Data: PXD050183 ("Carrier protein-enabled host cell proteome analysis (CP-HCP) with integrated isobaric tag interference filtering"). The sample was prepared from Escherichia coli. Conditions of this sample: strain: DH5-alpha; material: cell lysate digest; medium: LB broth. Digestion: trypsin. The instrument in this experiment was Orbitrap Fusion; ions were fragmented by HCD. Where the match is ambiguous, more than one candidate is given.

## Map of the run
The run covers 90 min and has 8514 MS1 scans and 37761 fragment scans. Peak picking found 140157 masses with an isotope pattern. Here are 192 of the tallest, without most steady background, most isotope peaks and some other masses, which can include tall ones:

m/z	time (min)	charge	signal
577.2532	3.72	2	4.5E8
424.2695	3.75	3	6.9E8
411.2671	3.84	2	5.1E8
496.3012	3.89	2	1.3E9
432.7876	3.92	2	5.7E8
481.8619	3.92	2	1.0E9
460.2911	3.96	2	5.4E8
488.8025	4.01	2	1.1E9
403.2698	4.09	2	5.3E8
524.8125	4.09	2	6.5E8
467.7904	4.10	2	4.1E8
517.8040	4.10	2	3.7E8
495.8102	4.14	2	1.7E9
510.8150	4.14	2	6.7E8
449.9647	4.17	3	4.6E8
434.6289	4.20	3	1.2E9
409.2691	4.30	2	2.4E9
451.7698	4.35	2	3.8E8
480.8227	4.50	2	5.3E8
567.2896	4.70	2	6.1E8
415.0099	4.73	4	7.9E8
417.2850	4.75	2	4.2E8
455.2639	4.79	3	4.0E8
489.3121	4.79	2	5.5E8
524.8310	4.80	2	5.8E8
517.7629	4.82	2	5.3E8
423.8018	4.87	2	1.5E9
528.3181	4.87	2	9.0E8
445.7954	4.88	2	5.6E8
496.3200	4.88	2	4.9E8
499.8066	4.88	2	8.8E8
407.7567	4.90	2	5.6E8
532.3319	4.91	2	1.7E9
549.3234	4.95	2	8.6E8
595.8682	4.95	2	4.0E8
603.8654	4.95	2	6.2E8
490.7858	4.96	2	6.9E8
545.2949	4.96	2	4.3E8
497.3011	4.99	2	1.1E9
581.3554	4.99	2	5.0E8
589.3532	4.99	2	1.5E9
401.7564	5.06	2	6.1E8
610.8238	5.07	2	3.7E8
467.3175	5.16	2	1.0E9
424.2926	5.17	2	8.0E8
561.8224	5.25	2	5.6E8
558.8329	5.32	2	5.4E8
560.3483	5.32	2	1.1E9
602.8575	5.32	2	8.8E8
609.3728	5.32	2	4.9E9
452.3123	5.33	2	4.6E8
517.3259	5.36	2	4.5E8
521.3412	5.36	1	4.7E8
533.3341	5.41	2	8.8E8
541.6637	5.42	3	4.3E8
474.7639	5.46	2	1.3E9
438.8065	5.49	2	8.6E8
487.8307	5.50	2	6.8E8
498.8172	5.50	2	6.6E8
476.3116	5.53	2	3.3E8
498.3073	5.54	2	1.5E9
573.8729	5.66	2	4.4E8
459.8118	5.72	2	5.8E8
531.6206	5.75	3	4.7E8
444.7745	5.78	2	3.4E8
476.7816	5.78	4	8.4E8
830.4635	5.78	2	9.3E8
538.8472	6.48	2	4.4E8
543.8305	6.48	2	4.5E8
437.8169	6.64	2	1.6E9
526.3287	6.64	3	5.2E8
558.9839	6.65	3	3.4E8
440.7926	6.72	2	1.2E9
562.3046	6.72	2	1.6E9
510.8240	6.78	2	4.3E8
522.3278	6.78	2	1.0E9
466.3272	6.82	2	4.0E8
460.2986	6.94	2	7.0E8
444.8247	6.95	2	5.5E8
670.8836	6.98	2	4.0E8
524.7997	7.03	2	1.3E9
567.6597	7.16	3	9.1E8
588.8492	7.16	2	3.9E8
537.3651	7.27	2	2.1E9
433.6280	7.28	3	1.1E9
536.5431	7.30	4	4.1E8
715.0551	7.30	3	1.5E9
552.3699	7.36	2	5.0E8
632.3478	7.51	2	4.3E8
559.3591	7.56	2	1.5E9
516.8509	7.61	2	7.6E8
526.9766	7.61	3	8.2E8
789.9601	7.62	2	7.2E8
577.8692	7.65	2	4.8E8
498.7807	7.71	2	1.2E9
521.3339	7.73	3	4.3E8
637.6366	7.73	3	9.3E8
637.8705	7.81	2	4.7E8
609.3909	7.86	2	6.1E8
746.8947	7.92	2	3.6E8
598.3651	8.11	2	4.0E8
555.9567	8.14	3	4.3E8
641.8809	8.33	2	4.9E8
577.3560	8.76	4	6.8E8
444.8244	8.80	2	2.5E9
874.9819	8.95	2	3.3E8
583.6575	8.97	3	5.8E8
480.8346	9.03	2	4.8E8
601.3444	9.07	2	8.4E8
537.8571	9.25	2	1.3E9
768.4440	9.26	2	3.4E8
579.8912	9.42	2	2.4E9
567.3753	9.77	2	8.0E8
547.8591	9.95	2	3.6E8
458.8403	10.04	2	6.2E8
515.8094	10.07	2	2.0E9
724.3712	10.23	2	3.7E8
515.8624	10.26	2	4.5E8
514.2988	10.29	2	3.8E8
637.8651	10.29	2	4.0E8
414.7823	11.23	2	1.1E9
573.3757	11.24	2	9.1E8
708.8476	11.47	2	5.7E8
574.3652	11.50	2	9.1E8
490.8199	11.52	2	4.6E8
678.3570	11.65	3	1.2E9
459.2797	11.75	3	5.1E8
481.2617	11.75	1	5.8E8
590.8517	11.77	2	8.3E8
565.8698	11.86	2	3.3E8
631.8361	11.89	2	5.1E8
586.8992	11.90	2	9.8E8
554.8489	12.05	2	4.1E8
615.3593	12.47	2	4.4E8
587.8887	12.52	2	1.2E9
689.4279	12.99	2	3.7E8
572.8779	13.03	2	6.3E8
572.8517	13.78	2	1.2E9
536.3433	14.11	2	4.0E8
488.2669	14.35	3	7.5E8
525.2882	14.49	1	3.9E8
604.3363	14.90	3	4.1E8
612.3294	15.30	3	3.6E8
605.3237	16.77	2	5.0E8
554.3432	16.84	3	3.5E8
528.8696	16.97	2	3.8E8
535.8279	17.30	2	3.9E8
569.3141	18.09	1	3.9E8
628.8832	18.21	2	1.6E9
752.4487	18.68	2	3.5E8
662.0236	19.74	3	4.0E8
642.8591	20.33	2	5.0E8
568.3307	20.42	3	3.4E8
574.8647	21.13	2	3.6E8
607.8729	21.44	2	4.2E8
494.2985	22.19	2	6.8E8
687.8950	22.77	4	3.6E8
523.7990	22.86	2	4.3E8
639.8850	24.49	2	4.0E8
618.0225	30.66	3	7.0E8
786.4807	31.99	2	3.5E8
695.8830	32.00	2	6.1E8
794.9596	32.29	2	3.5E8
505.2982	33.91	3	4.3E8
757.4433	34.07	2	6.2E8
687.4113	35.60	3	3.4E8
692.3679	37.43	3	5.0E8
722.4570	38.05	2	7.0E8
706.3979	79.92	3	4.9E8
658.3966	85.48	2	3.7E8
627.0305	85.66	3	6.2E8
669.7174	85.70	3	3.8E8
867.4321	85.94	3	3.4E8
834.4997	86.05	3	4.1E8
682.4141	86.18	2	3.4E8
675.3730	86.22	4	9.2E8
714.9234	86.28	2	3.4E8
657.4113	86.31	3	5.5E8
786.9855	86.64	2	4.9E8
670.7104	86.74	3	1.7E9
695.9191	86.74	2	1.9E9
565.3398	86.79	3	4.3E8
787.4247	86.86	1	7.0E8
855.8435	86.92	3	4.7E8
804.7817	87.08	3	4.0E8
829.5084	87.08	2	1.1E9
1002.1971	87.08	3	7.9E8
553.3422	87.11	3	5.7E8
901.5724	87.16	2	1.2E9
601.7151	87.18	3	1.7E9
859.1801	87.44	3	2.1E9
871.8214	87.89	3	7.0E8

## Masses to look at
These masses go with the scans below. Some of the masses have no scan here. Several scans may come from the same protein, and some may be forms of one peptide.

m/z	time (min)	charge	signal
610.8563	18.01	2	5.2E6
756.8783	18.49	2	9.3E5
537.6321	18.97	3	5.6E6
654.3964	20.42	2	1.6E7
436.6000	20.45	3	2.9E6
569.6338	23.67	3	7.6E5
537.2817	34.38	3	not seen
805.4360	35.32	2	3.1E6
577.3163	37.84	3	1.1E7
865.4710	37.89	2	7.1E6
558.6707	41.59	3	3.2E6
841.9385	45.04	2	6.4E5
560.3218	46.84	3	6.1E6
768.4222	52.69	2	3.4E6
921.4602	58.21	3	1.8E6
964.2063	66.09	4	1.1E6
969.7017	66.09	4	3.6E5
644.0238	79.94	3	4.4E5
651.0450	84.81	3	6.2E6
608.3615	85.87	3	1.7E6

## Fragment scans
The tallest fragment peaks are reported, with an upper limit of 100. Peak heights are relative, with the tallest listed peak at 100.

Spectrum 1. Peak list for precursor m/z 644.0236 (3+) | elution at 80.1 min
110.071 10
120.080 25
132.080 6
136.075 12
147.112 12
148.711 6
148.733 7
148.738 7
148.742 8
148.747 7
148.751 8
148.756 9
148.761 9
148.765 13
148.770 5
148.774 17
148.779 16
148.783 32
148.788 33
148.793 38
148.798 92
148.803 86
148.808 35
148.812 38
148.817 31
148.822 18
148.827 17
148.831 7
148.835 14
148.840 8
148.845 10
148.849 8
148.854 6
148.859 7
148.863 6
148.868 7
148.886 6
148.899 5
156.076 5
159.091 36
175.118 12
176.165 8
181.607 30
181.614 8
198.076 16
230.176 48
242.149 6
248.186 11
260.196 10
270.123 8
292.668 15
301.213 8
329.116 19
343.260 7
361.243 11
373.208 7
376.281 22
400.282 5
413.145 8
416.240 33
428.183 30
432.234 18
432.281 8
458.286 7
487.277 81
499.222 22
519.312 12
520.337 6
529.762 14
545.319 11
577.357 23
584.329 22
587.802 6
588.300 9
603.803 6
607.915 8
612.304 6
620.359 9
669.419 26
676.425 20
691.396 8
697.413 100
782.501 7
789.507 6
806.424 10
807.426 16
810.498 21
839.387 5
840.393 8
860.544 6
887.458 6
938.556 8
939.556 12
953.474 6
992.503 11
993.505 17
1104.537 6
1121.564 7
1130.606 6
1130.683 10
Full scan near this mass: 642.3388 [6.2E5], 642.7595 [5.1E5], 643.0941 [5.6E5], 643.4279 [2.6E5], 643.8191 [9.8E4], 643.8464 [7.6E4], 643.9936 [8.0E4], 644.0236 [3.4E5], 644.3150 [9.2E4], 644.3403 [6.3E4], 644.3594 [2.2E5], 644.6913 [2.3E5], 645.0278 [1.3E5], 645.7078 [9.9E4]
Sequence: unassigned

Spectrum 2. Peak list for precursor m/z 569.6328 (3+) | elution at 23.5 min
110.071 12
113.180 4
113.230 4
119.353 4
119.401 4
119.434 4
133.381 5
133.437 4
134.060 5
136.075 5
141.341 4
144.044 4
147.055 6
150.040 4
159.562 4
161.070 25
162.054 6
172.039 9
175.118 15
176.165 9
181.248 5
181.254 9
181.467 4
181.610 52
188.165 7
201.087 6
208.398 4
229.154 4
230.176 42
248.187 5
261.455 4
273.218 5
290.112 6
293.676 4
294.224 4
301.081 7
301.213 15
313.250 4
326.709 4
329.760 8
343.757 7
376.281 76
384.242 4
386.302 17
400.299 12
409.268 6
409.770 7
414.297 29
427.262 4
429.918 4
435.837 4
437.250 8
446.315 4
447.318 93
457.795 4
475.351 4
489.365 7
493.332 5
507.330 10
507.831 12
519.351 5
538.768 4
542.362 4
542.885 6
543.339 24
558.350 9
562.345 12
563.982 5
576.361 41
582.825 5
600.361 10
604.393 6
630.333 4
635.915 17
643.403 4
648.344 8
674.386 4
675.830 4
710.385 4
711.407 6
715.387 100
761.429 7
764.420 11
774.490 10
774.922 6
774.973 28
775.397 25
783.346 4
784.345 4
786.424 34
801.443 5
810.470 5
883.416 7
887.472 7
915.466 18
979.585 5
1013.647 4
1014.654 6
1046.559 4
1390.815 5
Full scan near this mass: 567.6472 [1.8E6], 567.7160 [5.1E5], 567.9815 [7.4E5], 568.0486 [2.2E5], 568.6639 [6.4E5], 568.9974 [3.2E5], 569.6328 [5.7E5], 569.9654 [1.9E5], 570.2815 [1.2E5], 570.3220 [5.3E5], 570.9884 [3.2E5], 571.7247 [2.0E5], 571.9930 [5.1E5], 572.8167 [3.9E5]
Sequence: none found

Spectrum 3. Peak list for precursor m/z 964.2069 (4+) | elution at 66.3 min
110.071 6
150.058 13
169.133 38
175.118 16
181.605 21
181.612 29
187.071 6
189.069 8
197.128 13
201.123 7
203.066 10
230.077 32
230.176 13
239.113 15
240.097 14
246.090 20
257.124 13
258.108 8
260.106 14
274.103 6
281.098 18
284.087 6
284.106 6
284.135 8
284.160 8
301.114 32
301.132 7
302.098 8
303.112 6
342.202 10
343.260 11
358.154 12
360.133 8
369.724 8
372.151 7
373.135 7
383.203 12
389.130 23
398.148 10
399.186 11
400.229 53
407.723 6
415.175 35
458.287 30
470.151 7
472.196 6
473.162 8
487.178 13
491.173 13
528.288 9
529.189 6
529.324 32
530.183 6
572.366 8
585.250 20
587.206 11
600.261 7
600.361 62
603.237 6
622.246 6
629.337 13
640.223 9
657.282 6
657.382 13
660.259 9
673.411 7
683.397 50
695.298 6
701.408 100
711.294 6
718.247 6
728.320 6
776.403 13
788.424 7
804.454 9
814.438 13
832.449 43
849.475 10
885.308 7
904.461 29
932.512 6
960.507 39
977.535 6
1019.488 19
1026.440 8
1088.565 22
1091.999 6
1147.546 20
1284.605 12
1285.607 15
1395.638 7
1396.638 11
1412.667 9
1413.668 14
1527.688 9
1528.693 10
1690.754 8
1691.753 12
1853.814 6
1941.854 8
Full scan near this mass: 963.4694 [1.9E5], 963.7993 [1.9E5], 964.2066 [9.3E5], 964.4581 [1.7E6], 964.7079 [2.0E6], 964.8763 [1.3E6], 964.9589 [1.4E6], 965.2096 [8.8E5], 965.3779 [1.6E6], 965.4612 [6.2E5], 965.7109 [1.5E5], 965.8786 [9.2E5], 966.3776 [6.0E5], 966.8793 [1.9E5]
Sequence: (tmt)-LDAATMQQPVSDADIQSYYDQHQDQFTQPQR
Confidence: low
Other contenders: (tmt)-LDAATMQQPVSDADLQSYYDQHQDQFTQPQR (low)
Ion assignments for the first candidate: 175.12: y1, 400.23: y3, 528.29: y4, 629.34: y5, 776.40: y6, 904.46: y7, 1019.49: y8, 1147.55: y9, 1284.61: y10, 1412.67: y11, 1527.69: y12, 1690.75: y13, 1853.81: y14, 529.32: b3, 600.36: b4, 701.41: b5, 832.45: b6, 960.51: b7, 1088.57: b8, 383.20: y3-17, 1395.64: y11-17, 1026.44: y16-17(2+), 683.40: b5-18, 814.44: b6-18, 673.41: a5, 932.51: a7, 169.13: internal PV-28, 187.07: internal DA, 197.13: internal PV, 203.07: internal SD, 257.12: internal QQ, 258.11: internal DAA, 260.11: internal MQ, 274.10: internal SDA, 284.16: internal PVS, 302.10: internal DAD, 372.15: internal QDQ, 389.13: internal SDAD, 399.19: internal PVSD, 529.19: internal SYYD, 585.25: internal PVSDAD, 110.07: imm H, 1285.61: y10 M+1, 1396.64: y11-17 M+1, 1413.67: y11 M+1, 1528.69: y12 M+1, 1691.75: y13 M+1

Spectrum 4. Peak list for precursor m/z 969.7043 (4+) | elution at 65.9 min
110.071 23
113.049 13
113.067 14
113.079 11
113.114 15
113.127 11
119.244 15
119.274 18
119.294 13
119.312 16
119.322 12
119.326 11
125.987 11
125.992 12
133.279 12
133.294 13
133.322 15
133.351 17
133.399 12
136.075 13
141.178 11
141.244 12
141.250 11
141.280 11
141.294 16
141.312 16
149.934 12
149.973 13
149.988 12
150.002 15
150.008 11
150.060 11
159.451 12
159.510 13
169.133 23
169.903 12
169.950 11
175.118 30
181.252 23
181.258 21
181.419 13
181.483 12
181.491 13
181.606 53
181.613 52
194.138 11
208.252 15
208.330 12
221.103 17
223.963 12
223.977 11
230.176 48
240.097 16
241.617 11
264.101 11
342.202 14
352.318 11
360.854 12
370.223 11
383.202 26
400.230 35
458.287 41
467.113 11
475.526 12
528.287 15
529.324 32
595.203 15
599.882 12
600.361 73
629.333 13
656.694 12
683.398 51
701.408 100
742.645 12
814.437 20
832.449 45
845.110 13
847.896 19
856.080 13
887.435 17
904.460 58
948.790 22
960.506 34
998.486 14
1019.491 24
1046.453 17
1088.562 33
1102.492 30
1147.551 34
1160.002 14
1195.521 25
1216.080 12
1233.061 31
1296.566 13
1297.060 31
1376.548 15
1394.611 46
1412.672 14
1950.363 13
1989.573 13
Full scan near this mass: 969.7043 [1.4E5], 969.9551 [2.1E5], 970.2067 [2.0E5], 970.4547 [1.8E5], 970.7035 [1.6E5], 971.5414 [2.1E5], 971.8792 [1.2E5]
Sequence: (tmt)-LDAATMQQPVSDADIQSYYDQHQDQFTQPQR and a sodium ion in place of a proton (+21.982 Da), position not fixed by the fragments
Confidence: low
Other contenders: (tmt)-LDAATMQQPVSDADLQSYYDQHQDQFTQPQR plus a sodium ion in place of a proton (+21.982 Da), site not determined (low)
Ion assignments for the first candidate: 175.12: y1, 400.23: y3, 528.29: y4, 629.33: y5, 904.46: y7, 1019.49: y8, 1147.55: y9, 1412.67: y11, 1102.49: y17(2+), 1160.00: y18(2+), 1195.52: y19(2+), 1296.57: y21(2+), 1394.61: y23(2+), 458.29: b2, 529.32: b3, 600.36: b4, 701.41: b5, 832.45: b6, 960.51: b7, 1088.56: b8, 383.20: y3-17, 887.44: y7-17, 683.40: b5-18, 814.44: b6-18, 110.07: imm H, 136.08: imm Y, 1297.06: y21(2+) M+1

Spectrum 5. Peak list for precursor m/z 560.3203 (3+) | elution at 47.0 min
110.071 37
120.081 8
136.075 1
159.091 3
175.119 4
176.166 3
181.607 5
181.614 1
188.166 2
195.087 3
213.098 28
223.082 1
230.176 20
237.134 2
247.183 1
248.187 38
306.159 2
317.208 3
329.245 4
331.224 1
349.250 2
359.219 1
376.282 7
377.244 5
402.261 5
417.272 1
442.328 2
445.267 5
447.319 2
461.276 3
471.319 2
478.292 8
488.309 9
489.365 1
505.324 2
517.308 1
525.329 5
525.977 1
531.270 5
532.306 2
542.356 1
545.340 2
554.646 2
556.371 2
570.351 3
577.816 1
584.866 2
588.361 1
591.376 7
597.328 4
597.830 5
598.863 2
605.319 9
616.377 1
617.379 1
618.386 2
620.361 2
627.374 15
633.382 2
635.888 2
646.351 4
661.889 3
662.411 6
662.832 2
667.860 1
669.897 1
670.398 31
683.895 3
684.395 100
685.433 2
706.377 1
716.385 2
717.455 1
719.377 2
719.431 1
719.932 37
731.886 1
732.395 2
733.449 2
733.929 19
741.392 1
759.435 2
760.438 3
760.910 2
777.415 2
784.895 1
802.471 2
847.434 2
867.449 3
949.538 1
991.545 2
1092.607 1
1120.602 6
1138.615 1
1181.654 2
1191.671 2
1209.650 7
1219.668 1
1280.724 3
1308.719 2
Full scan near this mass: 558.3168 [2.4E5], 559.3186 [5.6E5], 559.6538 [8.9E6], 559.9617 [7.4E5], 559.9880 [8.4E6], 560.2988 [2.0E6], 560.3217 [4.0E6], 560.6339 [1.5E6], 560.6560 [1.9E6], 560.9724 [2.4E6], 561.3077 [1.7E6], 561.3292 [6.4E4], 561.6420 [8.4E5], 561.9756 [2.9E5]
Sequence: none found

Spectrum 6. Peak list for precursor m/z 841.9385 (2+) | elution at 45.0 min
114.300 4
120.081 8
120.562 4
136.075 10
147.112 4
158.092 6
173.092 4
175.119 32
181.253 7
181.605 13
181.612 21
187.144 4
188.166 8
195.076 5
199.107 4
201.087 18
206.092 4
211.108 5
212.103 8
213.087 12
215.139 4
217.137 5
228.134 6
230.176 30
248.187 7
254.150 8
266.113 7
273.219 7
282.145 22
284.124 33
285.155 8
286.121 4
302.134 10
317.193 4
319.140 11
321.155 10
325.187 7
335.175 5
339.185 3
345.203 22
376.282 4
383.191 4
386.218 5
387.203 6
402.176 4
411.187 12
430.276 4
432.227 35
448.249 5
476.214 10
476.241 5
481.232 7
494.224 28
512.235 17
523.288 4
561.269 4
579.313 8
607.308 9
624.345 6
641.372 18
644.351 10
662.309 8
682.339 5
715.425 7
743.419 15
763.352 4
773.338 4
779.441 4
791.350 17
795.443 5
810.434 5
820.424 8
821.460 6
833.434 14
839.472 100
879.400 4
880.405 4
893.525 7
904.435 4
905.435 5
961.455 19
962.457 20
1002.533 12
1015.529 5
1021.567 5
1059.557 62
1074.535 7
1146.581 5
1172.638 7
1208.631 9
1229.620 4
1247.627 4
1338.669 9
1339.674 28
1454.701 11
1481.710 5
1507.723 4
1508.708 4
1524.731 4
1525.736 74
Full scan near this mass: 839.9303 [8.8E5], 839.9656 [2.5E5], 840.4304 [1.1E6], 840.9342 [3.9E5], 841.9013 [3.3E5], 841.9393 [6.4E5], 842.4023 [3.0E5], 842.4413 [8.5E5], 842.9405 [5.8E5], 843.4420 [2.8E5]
Sequence: (tmt)-DMGEEIGLATVYR
Confidence: high
Ion assignments: 175.12: y1, 779.44: y7, 1021.57: y9, 1338.67: y12, 345.20: b1, 476.24: b2, 662.31: b4, 791.35: b5, 904.44: b6, 961.46: b7, 1074.54: b8, 158.09: y1-17, 321.16: y2-17, 773.34: b5-18, 448.25: a2, 763.35: a5, 833.43: precursor-17(2+), 136.08: imm Y, 905.44: b6 M+1, 962.46: b7 M+1

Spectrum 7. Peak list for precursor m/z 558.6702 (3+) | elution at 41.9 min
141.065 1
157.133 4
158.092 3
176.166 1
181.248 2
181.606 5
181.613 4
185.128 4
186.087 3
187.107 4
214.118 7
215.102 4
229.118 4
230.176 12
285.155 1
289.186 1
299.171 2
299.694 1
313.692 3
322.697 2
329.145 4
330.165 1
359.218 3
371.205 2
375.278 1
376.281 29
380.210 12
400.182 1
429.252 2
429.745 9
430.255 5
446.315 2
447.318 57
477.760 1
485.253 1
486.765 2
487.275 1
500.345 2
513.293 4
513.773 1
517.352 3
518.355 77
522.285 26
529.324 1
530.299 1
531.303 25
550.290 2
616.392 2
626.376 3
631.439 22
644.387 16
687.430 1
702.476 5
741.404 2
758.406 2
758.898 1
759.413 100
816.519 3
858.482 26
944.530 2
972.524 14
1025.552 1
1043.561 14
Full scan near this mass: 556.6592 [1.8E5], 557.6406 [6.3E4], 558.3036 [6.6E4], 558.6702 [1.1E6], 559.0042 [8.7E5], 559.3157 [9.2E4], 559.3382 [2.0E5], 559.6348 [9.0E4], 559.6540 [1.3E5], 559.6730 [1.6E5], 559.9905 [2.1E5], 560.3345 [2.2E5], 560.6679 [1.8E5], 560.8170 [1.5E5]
Sequence: (tmt)-EATIDVNALAAK(tmt)
Confidence: high
Ion assignments: 376.28: y1, 447.32: y2, 518.36: y3, 631.44: y4, 702.48: y5, 816.52: y6, 359.22: b1, 430.26: b2, 531.30: b3, 644.39: b4, 759.41: b5, 858.48: b6, 972.52: b7, 1043.56: b8, 500.35: y3-18, 513.29: b3-18, 626.38: b4-18, 741.40: b5-18, 1025.55: b8-18, 616.39: a4, 944.53: a7, 157.13: internal AL-28, 185.13: internal AL, 187.11: internal DV-28, 215.10: internal DV

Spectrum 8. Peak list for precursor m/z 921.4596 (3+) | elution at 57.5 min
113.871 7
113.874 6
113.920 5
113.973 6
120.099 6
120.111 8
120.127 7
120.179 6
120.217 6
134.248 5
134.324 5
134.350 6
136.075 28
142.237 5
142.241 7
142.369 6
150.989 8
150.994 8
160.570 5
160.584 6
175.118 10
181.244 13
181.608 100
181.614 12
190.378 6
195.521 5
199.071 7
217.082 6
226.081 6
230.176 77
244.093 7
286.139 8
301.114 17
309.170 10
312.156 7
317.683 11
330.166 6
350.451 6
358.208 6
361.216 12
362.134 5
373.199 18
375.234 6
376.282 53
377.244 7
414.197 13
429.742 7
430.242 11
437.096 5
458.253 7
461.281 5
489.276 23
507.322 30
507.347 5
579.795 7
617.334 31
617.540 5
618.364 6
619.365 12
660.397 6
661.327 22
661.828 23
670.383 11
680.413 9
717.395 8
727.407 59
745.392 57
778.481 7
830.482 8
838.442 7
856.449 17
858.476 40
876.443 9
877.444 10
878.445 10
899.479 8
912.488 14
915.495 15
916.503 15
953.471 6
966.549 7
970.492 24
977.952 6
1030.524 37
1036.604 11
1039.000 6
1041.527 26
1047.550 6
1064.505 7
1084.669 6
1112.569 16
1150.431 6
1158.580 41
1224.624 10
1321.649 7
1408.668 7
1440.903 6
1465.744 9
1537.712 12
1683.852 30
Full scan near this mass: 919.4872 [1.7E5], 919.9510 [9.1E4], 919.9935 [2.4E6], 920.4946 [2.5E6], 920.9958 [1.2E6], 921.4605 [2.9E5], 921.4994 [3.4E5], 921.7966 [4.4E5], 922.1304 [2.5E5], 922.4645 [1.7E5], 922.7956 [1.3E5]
Sequence: (tmt)-MQQQLGDQYSELAANEGYMK(tmt)
Confidence: high
Ion assignments: 376.28: y1, 507.32: y2, 670.38: y3, 727.41: y4, 856.45: y5, 970.49: y6, 1041.53: y7, 1112.57: y8, 361.22: b1, 489.28: b2, 617.33: b3, 745.39: b4, 858.48: b5, 915.50: b6, 1030.52: b7, 1158.58: b8, 1321.65: b9, 1408.67: b10, 1537.71: b11, 838.44: y5-18, 953.47: y6-17, 1064.51: y17-18(2+), 461.28: a2, 717.40: a4, 830.48: a5, 199.07: internal SE-18, 217.08: internal SE, 244.09: internal DQ, 286.14: internal LGD, 301.11: internal GDQ, 312.16: internal SEL-18, 330.17: internal SEL, 136.08: imm Y, 916.50: b6 M+1

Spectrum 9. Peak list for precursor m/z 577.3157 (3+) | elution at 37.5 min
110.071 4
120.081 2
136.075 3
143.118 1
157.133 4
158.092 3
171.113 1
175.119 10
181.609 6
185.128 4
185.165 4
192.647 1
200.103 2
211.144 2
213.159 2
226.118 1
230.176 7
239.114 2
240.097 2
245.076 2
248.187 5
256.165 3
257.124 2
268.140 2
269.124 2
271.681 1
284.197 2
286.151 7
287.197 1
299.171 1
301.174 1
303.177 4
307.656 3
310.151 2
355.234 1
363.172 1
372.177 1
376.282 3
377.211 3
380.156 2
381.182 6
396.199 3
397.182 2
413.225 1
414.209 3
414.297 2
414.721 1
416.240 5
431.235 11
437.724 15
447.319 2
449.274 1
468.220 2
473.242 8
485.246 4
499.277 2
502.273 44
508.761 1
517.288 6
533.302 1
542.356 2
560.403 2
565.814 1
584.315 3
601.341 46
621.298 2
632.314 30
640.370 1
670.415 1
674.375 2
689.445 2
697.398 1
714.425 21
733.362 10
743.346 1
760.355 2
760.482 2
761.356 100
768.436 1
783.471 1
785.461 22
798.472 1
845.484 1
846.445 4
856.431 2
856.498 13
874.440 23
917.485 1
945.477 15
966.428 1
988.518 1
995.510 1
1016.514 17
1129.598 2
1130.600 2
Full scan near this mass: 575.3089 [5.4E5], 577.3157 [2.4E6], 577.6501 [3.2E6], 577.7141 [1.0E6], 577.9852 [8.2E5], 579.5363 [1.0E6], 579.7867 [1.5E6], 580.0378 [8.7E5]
Sequence: (tmt)-GETDELAALVAQQR
Confidence: high
Ion assignments: 175.12: y1, 303.18: y2, 431.24: y3, 502.27: y4, 601.34: y5, 301.17: y5(2+), 714.43: y6, 785.46: y7, 856.50: y8, 287.20: b1, 416.24: b2, 517.29: b3, 632.31: b4, 761.36: b5, 874.44: b6, 945.48: b7, 1016.51: b8, 1129.60: b9, 158.09: y1-17, 286.15: y2-17, 413.23: y3-18, 414.21: y3-17, 485.25: y4-17, 584.32: y5-17, 697.40: y6-17, 768.44: y7-17, 499.28: b3-18, 743.35: b5-18, 856.43: b6-18, 733.36: a5, 846.45: a6, 917.49: a7, 988.52: a8, 143.12: internal VA-28, 157.13: internal LA-28, 171.11: internal VA, 185.13: internal LA, 185.17: internal LV-28, 200.10: internal AQ, 213.16: internal LV, 245.08: internal DE, 256.17: internal LAA, 257.12: internal QQ, 284.20: internal ALV, 299.17: internal VAQ, 355.23: internal AALV, 1130.60: b9 M+1

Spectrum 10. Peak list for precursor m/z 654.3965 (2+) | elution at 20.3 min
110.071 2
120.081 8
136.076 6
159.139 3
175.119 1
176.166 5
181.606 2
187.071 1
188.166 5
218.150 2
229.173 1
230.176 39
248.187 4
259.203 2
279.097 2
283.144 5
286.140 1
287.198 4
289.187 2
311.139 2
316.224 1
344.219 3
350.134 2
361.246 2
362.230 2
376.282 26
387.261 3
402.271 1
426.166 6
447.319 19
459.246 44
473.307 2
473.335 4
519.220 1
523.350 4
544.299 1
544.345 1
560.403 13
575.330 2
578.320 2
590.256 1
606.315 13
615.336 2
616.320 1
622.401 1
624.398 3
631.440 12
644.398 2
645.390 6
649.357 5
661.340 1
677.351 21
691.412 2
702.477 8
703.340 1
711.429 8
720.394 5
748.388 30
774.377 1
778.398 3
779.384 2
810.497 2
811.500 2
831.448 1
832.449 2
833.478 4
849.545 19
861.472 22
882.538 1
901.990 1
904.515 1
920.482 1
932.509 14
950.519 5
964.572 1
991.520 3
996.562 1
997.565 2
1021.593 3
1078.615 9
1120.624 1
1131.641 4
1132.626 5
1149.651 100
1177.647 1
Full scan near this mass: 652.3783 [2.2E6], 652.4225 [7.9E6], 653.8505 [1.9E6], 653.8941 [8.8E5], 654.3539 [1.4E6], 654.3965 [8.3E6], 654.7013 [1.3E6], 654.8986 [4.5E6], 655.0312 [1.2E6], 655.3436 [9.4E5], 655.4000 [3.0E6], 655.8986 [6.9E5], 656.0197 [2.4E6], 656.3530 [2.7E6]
Sequence: (tmt)-GGDFAALAK(tmt)
Confidence: high
Ion assignments: 376.28: y1, 447.32: y2, 560.40: y3, 631.44: y4, 316.22: y4(2+), 702.48: y5, 849.55: y6, 964.57: y7, 1021.59: y8, 287.20: b1, 344.22: b2, 459.25: b3, 606.32: b4, 677.35: b5, 748.39: b6, 861.47: b7, 932.51: b8, 259.20: a1, 578.32: a4, 649.36: a5, 720.39: a6, 833.48: a7, 904.52: a8, 645.39: precursor-18(2+), 120.08: imm F

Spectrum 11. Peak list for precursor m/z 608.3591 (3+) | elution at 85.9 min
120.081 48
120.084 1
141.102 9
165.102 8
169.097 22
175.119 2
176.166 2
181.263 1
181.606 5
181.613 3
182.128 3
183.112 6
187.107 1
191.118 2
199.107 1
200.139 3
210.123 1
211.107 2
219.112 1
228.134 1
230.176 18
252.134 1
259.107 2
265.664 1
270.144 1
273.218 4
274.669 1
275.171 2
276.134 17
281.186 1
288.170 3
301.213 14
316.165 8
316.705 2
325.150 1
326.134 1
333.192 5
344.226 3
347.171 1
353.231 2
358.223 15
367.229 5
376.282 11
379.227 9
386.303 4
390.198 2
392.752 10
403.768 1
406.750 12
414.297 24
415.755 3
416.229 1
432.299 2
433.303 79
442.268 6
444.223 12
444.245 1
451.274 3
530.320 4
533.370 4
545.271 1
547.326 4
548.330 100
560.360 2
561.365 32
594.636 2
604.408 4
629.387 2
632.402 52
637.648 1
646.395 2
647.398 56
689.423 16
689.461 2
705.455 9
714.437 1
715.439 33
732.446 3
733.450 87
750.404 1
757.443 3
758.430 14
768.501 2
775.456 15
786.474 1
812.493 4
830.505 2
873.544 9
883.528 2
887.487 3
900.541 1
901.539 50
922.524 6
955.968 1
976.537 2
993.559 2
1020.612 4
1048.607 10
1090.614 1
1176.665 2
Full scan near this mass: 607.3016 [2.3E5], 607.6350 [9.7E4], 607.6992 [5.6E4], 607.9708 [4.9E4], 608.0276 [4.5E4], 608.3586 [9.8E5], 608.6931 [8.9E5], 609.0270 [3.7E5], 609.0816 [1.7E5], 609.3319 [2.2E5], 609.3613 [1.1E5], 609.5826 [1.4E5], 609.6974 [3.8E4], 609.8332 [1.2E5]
Sequence: (tmt)-AIFATPAFQVDGK(tmt)
Confidence: high
Ion assignments: 376.28: y1, 433.30: y2, 548.33: y3, 274.67: y3(2+), 647.40: y4, 775.46: y5, 922.52: y6, 993.56: y7, 1090.61: y8, 301.21: b1, 414.30: b2, 561.37: b3, 632.40: b4, 733.45: b5, 830.51: b6, 901.54: b7, 1048.61: b8, 1176.67: b9, 530.32: y3-18, 265.66: y3-18(2+), 629.39: y4-18, 757.44: y5-18, 758.43: y5-17, 379.23: y5-18(2+), 976.54: y7-17, 715.44: b5-18, 812.49: b6-18, 883.53: b7-18, 273.22: a1, 386.30: a2, 533.37: a3, 604.41: a4, 705.46: a5, 873.54: a7, 1020.61: a8, 141.10: internal PA-28, 169.10: internal PA, 199.11: internal TP, 200.14: internal QV-28, 228.13: internal QV, 120.08: imm F

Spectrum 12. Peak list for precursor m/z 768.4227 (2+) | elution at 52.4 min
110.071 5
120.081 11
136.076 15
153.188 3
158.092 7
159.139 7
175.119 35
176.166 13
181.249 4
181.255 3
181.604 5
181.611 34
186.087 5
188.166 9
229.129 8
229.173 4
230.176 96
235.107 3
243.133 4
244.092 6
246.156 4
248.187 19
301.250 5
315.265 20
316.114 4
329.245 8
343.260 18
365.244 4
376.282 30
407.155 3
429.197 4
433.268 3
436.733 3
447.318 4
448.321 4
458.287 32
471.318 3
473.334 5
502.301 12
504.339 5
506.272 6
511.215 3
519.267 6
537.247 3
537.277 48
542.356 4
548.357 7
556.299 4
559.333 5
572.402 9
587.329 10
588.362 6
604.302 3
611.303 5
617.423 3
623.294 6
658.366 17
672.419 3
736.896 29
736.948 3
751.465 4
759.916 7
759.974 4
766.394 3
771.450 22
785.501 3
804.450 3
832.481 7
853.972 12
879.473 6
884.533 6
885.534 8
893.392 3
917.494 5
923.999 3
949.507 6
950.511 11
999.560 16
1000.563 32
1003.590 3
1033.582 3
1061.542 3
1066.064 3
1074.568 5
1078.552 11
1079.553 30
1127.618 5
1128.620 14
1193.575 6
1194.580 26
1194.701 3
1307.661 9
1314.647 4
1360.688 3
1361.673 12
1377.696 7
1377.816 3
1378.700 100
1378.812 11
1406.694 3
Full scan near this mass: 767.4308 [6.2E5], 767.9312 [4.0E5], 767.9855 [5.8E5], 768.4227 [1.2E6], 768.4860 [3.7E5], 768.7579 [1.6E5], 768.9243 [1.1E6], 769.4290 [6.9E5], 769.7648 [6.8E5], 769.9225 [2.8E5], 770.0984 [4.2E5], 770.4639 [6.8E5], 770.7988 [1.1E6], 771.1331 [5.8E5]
Sequence: (tmt)-IDEALLDQYAR
Confidence: high
Ion assignments: 175.12: y1, 246.16: y2, 537.28: y4, 949.51: y8, 1078.55: y9, 1193.58: y10, 343.26: b1, 458.29: b2, 587.33: b3, 658.37: b4, 771.45: b5, 884.53: b6, 999.56: b7, 1127.62: b8, 158.09: y1-17, 229.13: y2-17, 519.27: y4-18, 1061.54: y9-17, 315.27: a1, 559.33: a3, 759.92: precursor-17(2+), 316.11: internal DEA, 407.16: internal DQY, 429.20: internal DEAL, 136.08: imm Y

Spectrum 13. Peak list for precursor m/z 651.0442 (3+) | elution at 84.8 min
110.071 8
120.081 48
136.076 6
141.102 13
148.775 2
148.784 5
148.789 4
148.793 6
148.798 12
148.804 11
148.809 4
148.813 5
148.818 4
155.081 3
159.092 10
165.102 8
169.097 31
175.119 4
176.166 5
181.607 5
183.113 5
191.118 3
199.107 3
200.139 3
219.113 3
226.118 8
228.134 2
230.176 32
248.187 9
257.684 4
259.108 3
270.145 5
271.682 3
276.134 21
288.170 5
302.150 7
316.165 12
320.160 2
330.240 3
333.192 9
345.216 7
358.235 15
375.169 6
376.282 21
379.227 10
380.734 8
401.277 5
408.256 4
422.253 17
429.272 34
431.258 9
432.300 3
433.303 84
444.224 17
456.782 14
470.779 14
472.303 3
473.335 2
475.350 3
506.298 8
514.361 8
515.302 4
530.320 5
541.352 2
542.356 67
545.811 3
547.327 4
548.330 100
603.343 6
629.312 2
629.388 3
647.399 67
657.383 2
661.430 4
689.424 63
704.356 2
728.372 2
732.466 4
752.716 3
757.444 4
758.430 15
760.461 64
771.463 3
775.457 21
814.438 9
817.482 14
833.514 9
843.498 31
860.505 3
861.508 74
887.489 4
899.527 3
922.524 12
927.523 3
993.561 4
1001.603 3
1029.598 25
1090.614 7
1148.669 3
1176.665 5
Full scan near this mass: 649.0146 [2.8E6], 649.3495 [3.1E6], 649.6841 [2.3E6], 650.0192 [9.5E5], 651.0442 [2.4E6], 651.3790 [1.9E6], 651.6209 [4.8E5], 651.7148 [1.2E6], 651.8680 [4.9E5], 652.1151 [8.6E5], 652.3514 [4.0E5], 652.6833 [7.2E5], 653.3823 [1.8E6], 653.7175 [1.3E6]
Relative to scan 11, the neutral mass is about 128.06 Da heavier. The peaks in common include that scan's y1, y2, y3, y4, y5, y6, y7 and y8. Moved by the same mass: that scan's b1 to 429.27 (b2 here), b2 to 542.36 (b3 here), b3 to 689.42 (b4 here), b4 to 760.46 (b5 here), b5 to 861.51 (b6 here).
Sequence: (tmt)-QAIFATPAFQVDGK(tmt)
Confidence: high
Ion assignments: 376.28: y1, 433.30: y2, 548.33: y3, 647.40: y4, 775.46: y5, 922.52: y6, 993.56: y7, 1090.61: y8, 545.81: y8(2+), 358.24: b1, 429.27: b2, 542.36: b3, 689.42: b4, 760.46: b5, 861.51: b6, 1029.60: b8, 1176.67: b9, 530.32: y3-18, 629.39: y4-18, 757.44: y5-18, 758.43: y5-17, 379.23: y5-18(2+), 843.50: b6-18, 330.24: a1, 401.28: a2, 514.36: a3, 661.43: a4, 732.47: a5, 833.51: a6, 1001.60: a8, 1148.67: a9, 141.10: internal PA-28, 169.10: internal PA, 191.12: internal FA-28, 199.11: internal TP, 200.14: internal QV-28, 219.11: internal FA, 228.13: internal QV, 270.15: internal ATP, 276.13: internal FQ, 302.15: internal FAT-18, 316.17: internal PAF, 320.16: internal FAT, 444.22: internal PAFQ, 120.08: imm F

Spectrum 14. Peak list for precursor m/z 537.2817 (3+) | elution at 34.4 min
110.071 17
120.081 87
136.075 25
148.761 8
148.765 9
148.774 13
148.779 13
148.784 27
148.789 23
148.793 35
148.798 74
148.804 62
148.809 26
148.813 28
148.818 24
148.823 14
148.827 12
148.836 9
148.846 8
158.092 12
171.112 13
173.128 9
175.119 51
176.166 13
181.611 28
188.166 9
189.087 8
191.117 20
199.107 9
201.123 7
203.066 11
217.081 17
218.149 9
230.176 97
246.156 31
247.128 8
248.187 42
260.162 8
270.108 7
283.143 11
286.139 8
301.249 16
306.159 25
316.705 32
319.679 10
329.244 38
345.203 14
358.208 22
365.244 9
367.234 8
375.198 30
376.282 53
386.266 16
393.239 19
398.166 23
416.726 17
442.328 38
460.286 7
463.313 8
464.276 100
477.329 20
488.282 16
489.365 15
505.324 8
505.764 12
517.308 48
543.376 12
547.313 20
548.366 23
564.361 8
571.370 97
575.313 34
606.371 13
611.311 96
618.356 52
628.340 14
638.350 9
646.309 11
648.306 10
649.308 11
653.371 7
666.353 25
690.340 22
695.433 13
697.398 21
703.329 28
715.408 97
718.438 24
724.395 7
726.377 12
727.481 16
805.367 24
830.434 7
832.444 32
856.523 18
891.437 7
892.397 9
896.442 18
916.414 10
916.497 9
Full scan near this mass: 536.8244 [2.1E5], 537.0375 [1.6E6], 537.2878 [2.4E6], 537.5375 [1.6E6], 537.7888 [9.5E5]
Sequence: (tmt)-VIEFSDDSIEAR
Confidence: high
Ion assignments: 175.12: y1, 246.16: y2, 375.20: y3, 488.28: y4, 575.31: y5, 690.34: y6, 805.37: y7, 892.40: y8, 718.44: b4, 158.09: y1-17, 120.08: imm F

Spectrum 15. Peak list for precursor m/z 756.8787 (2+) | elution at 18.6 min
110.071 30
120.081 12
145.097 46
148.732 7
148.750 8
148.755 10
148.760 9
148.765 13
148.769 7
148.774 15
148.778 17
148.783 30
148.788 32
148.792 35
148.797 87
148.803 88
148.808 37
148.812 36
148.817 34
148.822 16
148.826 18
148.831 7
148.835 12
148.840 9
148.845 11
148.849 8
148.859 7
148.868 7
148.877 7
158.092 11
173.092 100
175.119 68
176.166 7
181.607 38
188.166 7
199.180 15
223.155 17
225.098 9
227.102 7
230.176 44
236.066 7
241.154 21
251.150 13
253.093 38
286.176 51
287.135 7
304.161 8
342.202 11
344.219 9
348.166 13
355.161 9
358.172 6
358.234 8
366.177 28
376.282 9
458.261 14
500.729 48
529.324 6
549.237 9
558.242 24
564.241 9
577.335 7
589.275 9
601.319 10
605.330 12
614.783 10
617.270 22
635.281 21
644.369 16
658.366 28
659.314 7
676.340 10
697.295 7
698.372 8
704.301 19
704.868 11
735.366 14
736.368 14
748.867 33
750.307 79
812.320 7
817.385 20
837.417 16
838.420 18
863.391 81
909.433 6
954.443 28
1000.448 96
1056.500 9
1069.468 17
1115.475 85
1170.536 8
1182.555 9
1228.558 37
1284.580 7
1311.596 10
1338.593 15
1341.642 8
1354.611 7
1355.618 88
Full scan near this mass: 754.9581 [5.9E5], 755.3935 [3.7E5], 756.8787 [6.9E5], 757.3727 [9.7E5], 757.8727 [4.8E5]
Sequence: (tmt)-NNFMTPEQFR
Confidence: medium
Ion assignments: 175.12: y1, 676.34: y5, 344.22: b1, 458.26: b2, 605.33: b3, 736.37: b4, 837.42: b5, 158.09: y1-17, 659.31: y5-17, 577.34: a3, 120.08: imm F

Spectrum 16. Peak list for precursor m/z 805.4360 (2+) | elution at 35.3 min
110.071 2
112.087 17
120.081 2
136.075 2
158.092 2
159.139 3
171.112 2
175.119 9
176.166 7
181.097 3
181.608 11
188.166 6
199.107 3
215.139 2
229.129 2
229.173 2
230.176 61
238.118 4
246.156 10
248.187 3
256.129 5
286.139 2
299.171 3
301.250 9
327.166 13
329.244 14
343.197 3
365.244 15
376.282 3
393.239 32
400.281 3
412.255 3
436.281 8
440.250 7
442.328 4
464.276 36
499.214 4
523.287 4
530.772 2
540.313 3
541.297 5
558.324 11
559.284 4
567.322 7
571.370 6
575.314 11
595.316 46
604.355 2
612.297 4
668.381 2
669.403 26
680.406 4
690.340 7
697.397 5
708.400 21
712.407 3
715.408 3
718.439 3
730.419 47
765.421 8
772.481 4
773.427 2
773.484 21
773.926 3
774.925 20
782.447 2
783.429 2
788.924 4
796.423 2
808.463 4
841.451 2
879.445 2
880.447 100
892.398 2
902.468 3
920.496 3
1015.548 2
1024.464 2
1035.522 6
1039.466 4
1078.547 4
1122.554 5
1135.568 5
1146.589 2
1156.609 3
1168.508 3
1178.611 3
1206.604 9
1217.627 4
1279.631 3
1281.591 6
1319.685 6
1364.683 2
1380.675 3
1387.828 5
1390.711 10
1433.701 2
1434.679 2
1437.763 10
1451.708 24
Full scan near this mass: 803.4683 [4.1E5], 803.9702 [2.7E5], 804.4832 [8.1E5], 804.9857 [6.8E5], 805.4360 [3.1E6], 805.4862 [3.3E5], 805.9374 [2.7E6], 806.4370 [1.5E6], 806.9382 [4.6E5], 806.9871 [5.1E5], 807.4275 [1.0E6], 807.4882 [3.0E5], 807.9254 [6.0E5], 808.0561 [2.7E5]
The same neutral mass as scan 14, in a different charge state. The peaks in common include that scan's b4, y1, y2, y5, y6 and y8.
Sequence: (tmt)-VIEFSDDSIEAR
Confidence: fairly high
Ion assignments: 175.12: y1, 246.16: y2, 575.31: y5, 690.34: y6, 892.40: y8, 1039.47: y9, 1168.51: y10, 1281.59: y11, 329.24: b1, 442.33: b2, 571.37: b3, 718.44: b4, 920.50: b6, 1035.52: b7, 1122.55: b8, 1364.68: b10, 158.09: y1-17, 229.13: y2-17, 902.47: b6-18, 1217.63: b9-18, 301.25: a1, 796.42: precursor-18(2+), 112.09: imm R-17, 120.08: imm F

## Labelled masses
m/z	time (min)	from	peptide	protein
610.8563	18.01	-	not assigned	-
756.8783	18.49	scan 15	(tmt)-NNFMTPEQFR (uncertain)	ppiD, if the peptide is right
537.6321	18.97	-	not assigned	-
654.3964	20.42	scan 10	(tmt)-GGDFAALAK(tmt)	ppiD
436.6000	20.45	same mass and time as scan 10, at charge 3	(tmt)-GGDFAALAK(tmt)	ppiD
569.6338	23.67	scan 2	not assigned	-
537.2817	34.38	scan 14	(tmt)-VIEFSDDSIEAR	fur
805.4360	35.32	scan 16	(tmt)-VIEFSDDSIEAR	fur
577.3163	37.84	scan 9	(tmt)-GETDELAALVAQQR	ppiD
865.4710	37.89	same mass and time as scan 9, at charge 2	(tmt)-GETDELAALVAQQR	ppiD
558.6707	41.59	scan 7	(tmt)-EATIDVNALAAK(tmt)	ppiD
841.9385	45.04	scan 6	(tmt)-DMGEEIGLATVYR	fur
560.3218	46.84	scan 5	not assigned	-
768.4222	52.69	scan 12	(tmt)-IDEALLDQYAR	ppiD
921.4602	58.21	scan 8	(tmt)-MQQQLGDQYSELAANEGYMK(tmt)	ppiD
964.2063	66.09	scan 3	(tmt)-LDAATMQQPVSDADIQSYYDQHQDQFTQPQR (I or L uncertain)	ppiD
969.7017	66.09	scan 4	(tmt)-LDAATMQQPVSDADIQSYYDQHQDQFTQPQR with a sodium ion in place of a proton (+21.982 Da) (unlocalised) (I or L uncertain)	ppiD
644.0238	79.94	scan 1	not assigned	-
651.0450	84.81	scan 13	(tmt)-QAIFATPAFQVDGK(tmt)	ppiD
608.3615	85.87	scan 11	(tmt)-AIFATPAFQVDGK(tmt)	ppiD

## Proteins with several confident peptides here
- Scans 3, 4, 7, 8, 9, 10, 11, 12 and 13: 8 peptides of Periplasmic chaperone PpiD (ppiD, P0ADY1). These scans cover residues 66-85, 96-106, 119-132, 178-191, 195-206, 238-268 and 292-300 of its 623 residues. Scan 15 may belong here too.
- Scans 6, 14 and 16: 2 peptides of Ferric uptake regulation protein (fur, P0A9B1). These scans cover residues 45-57 and 99-110 of its 148 residues.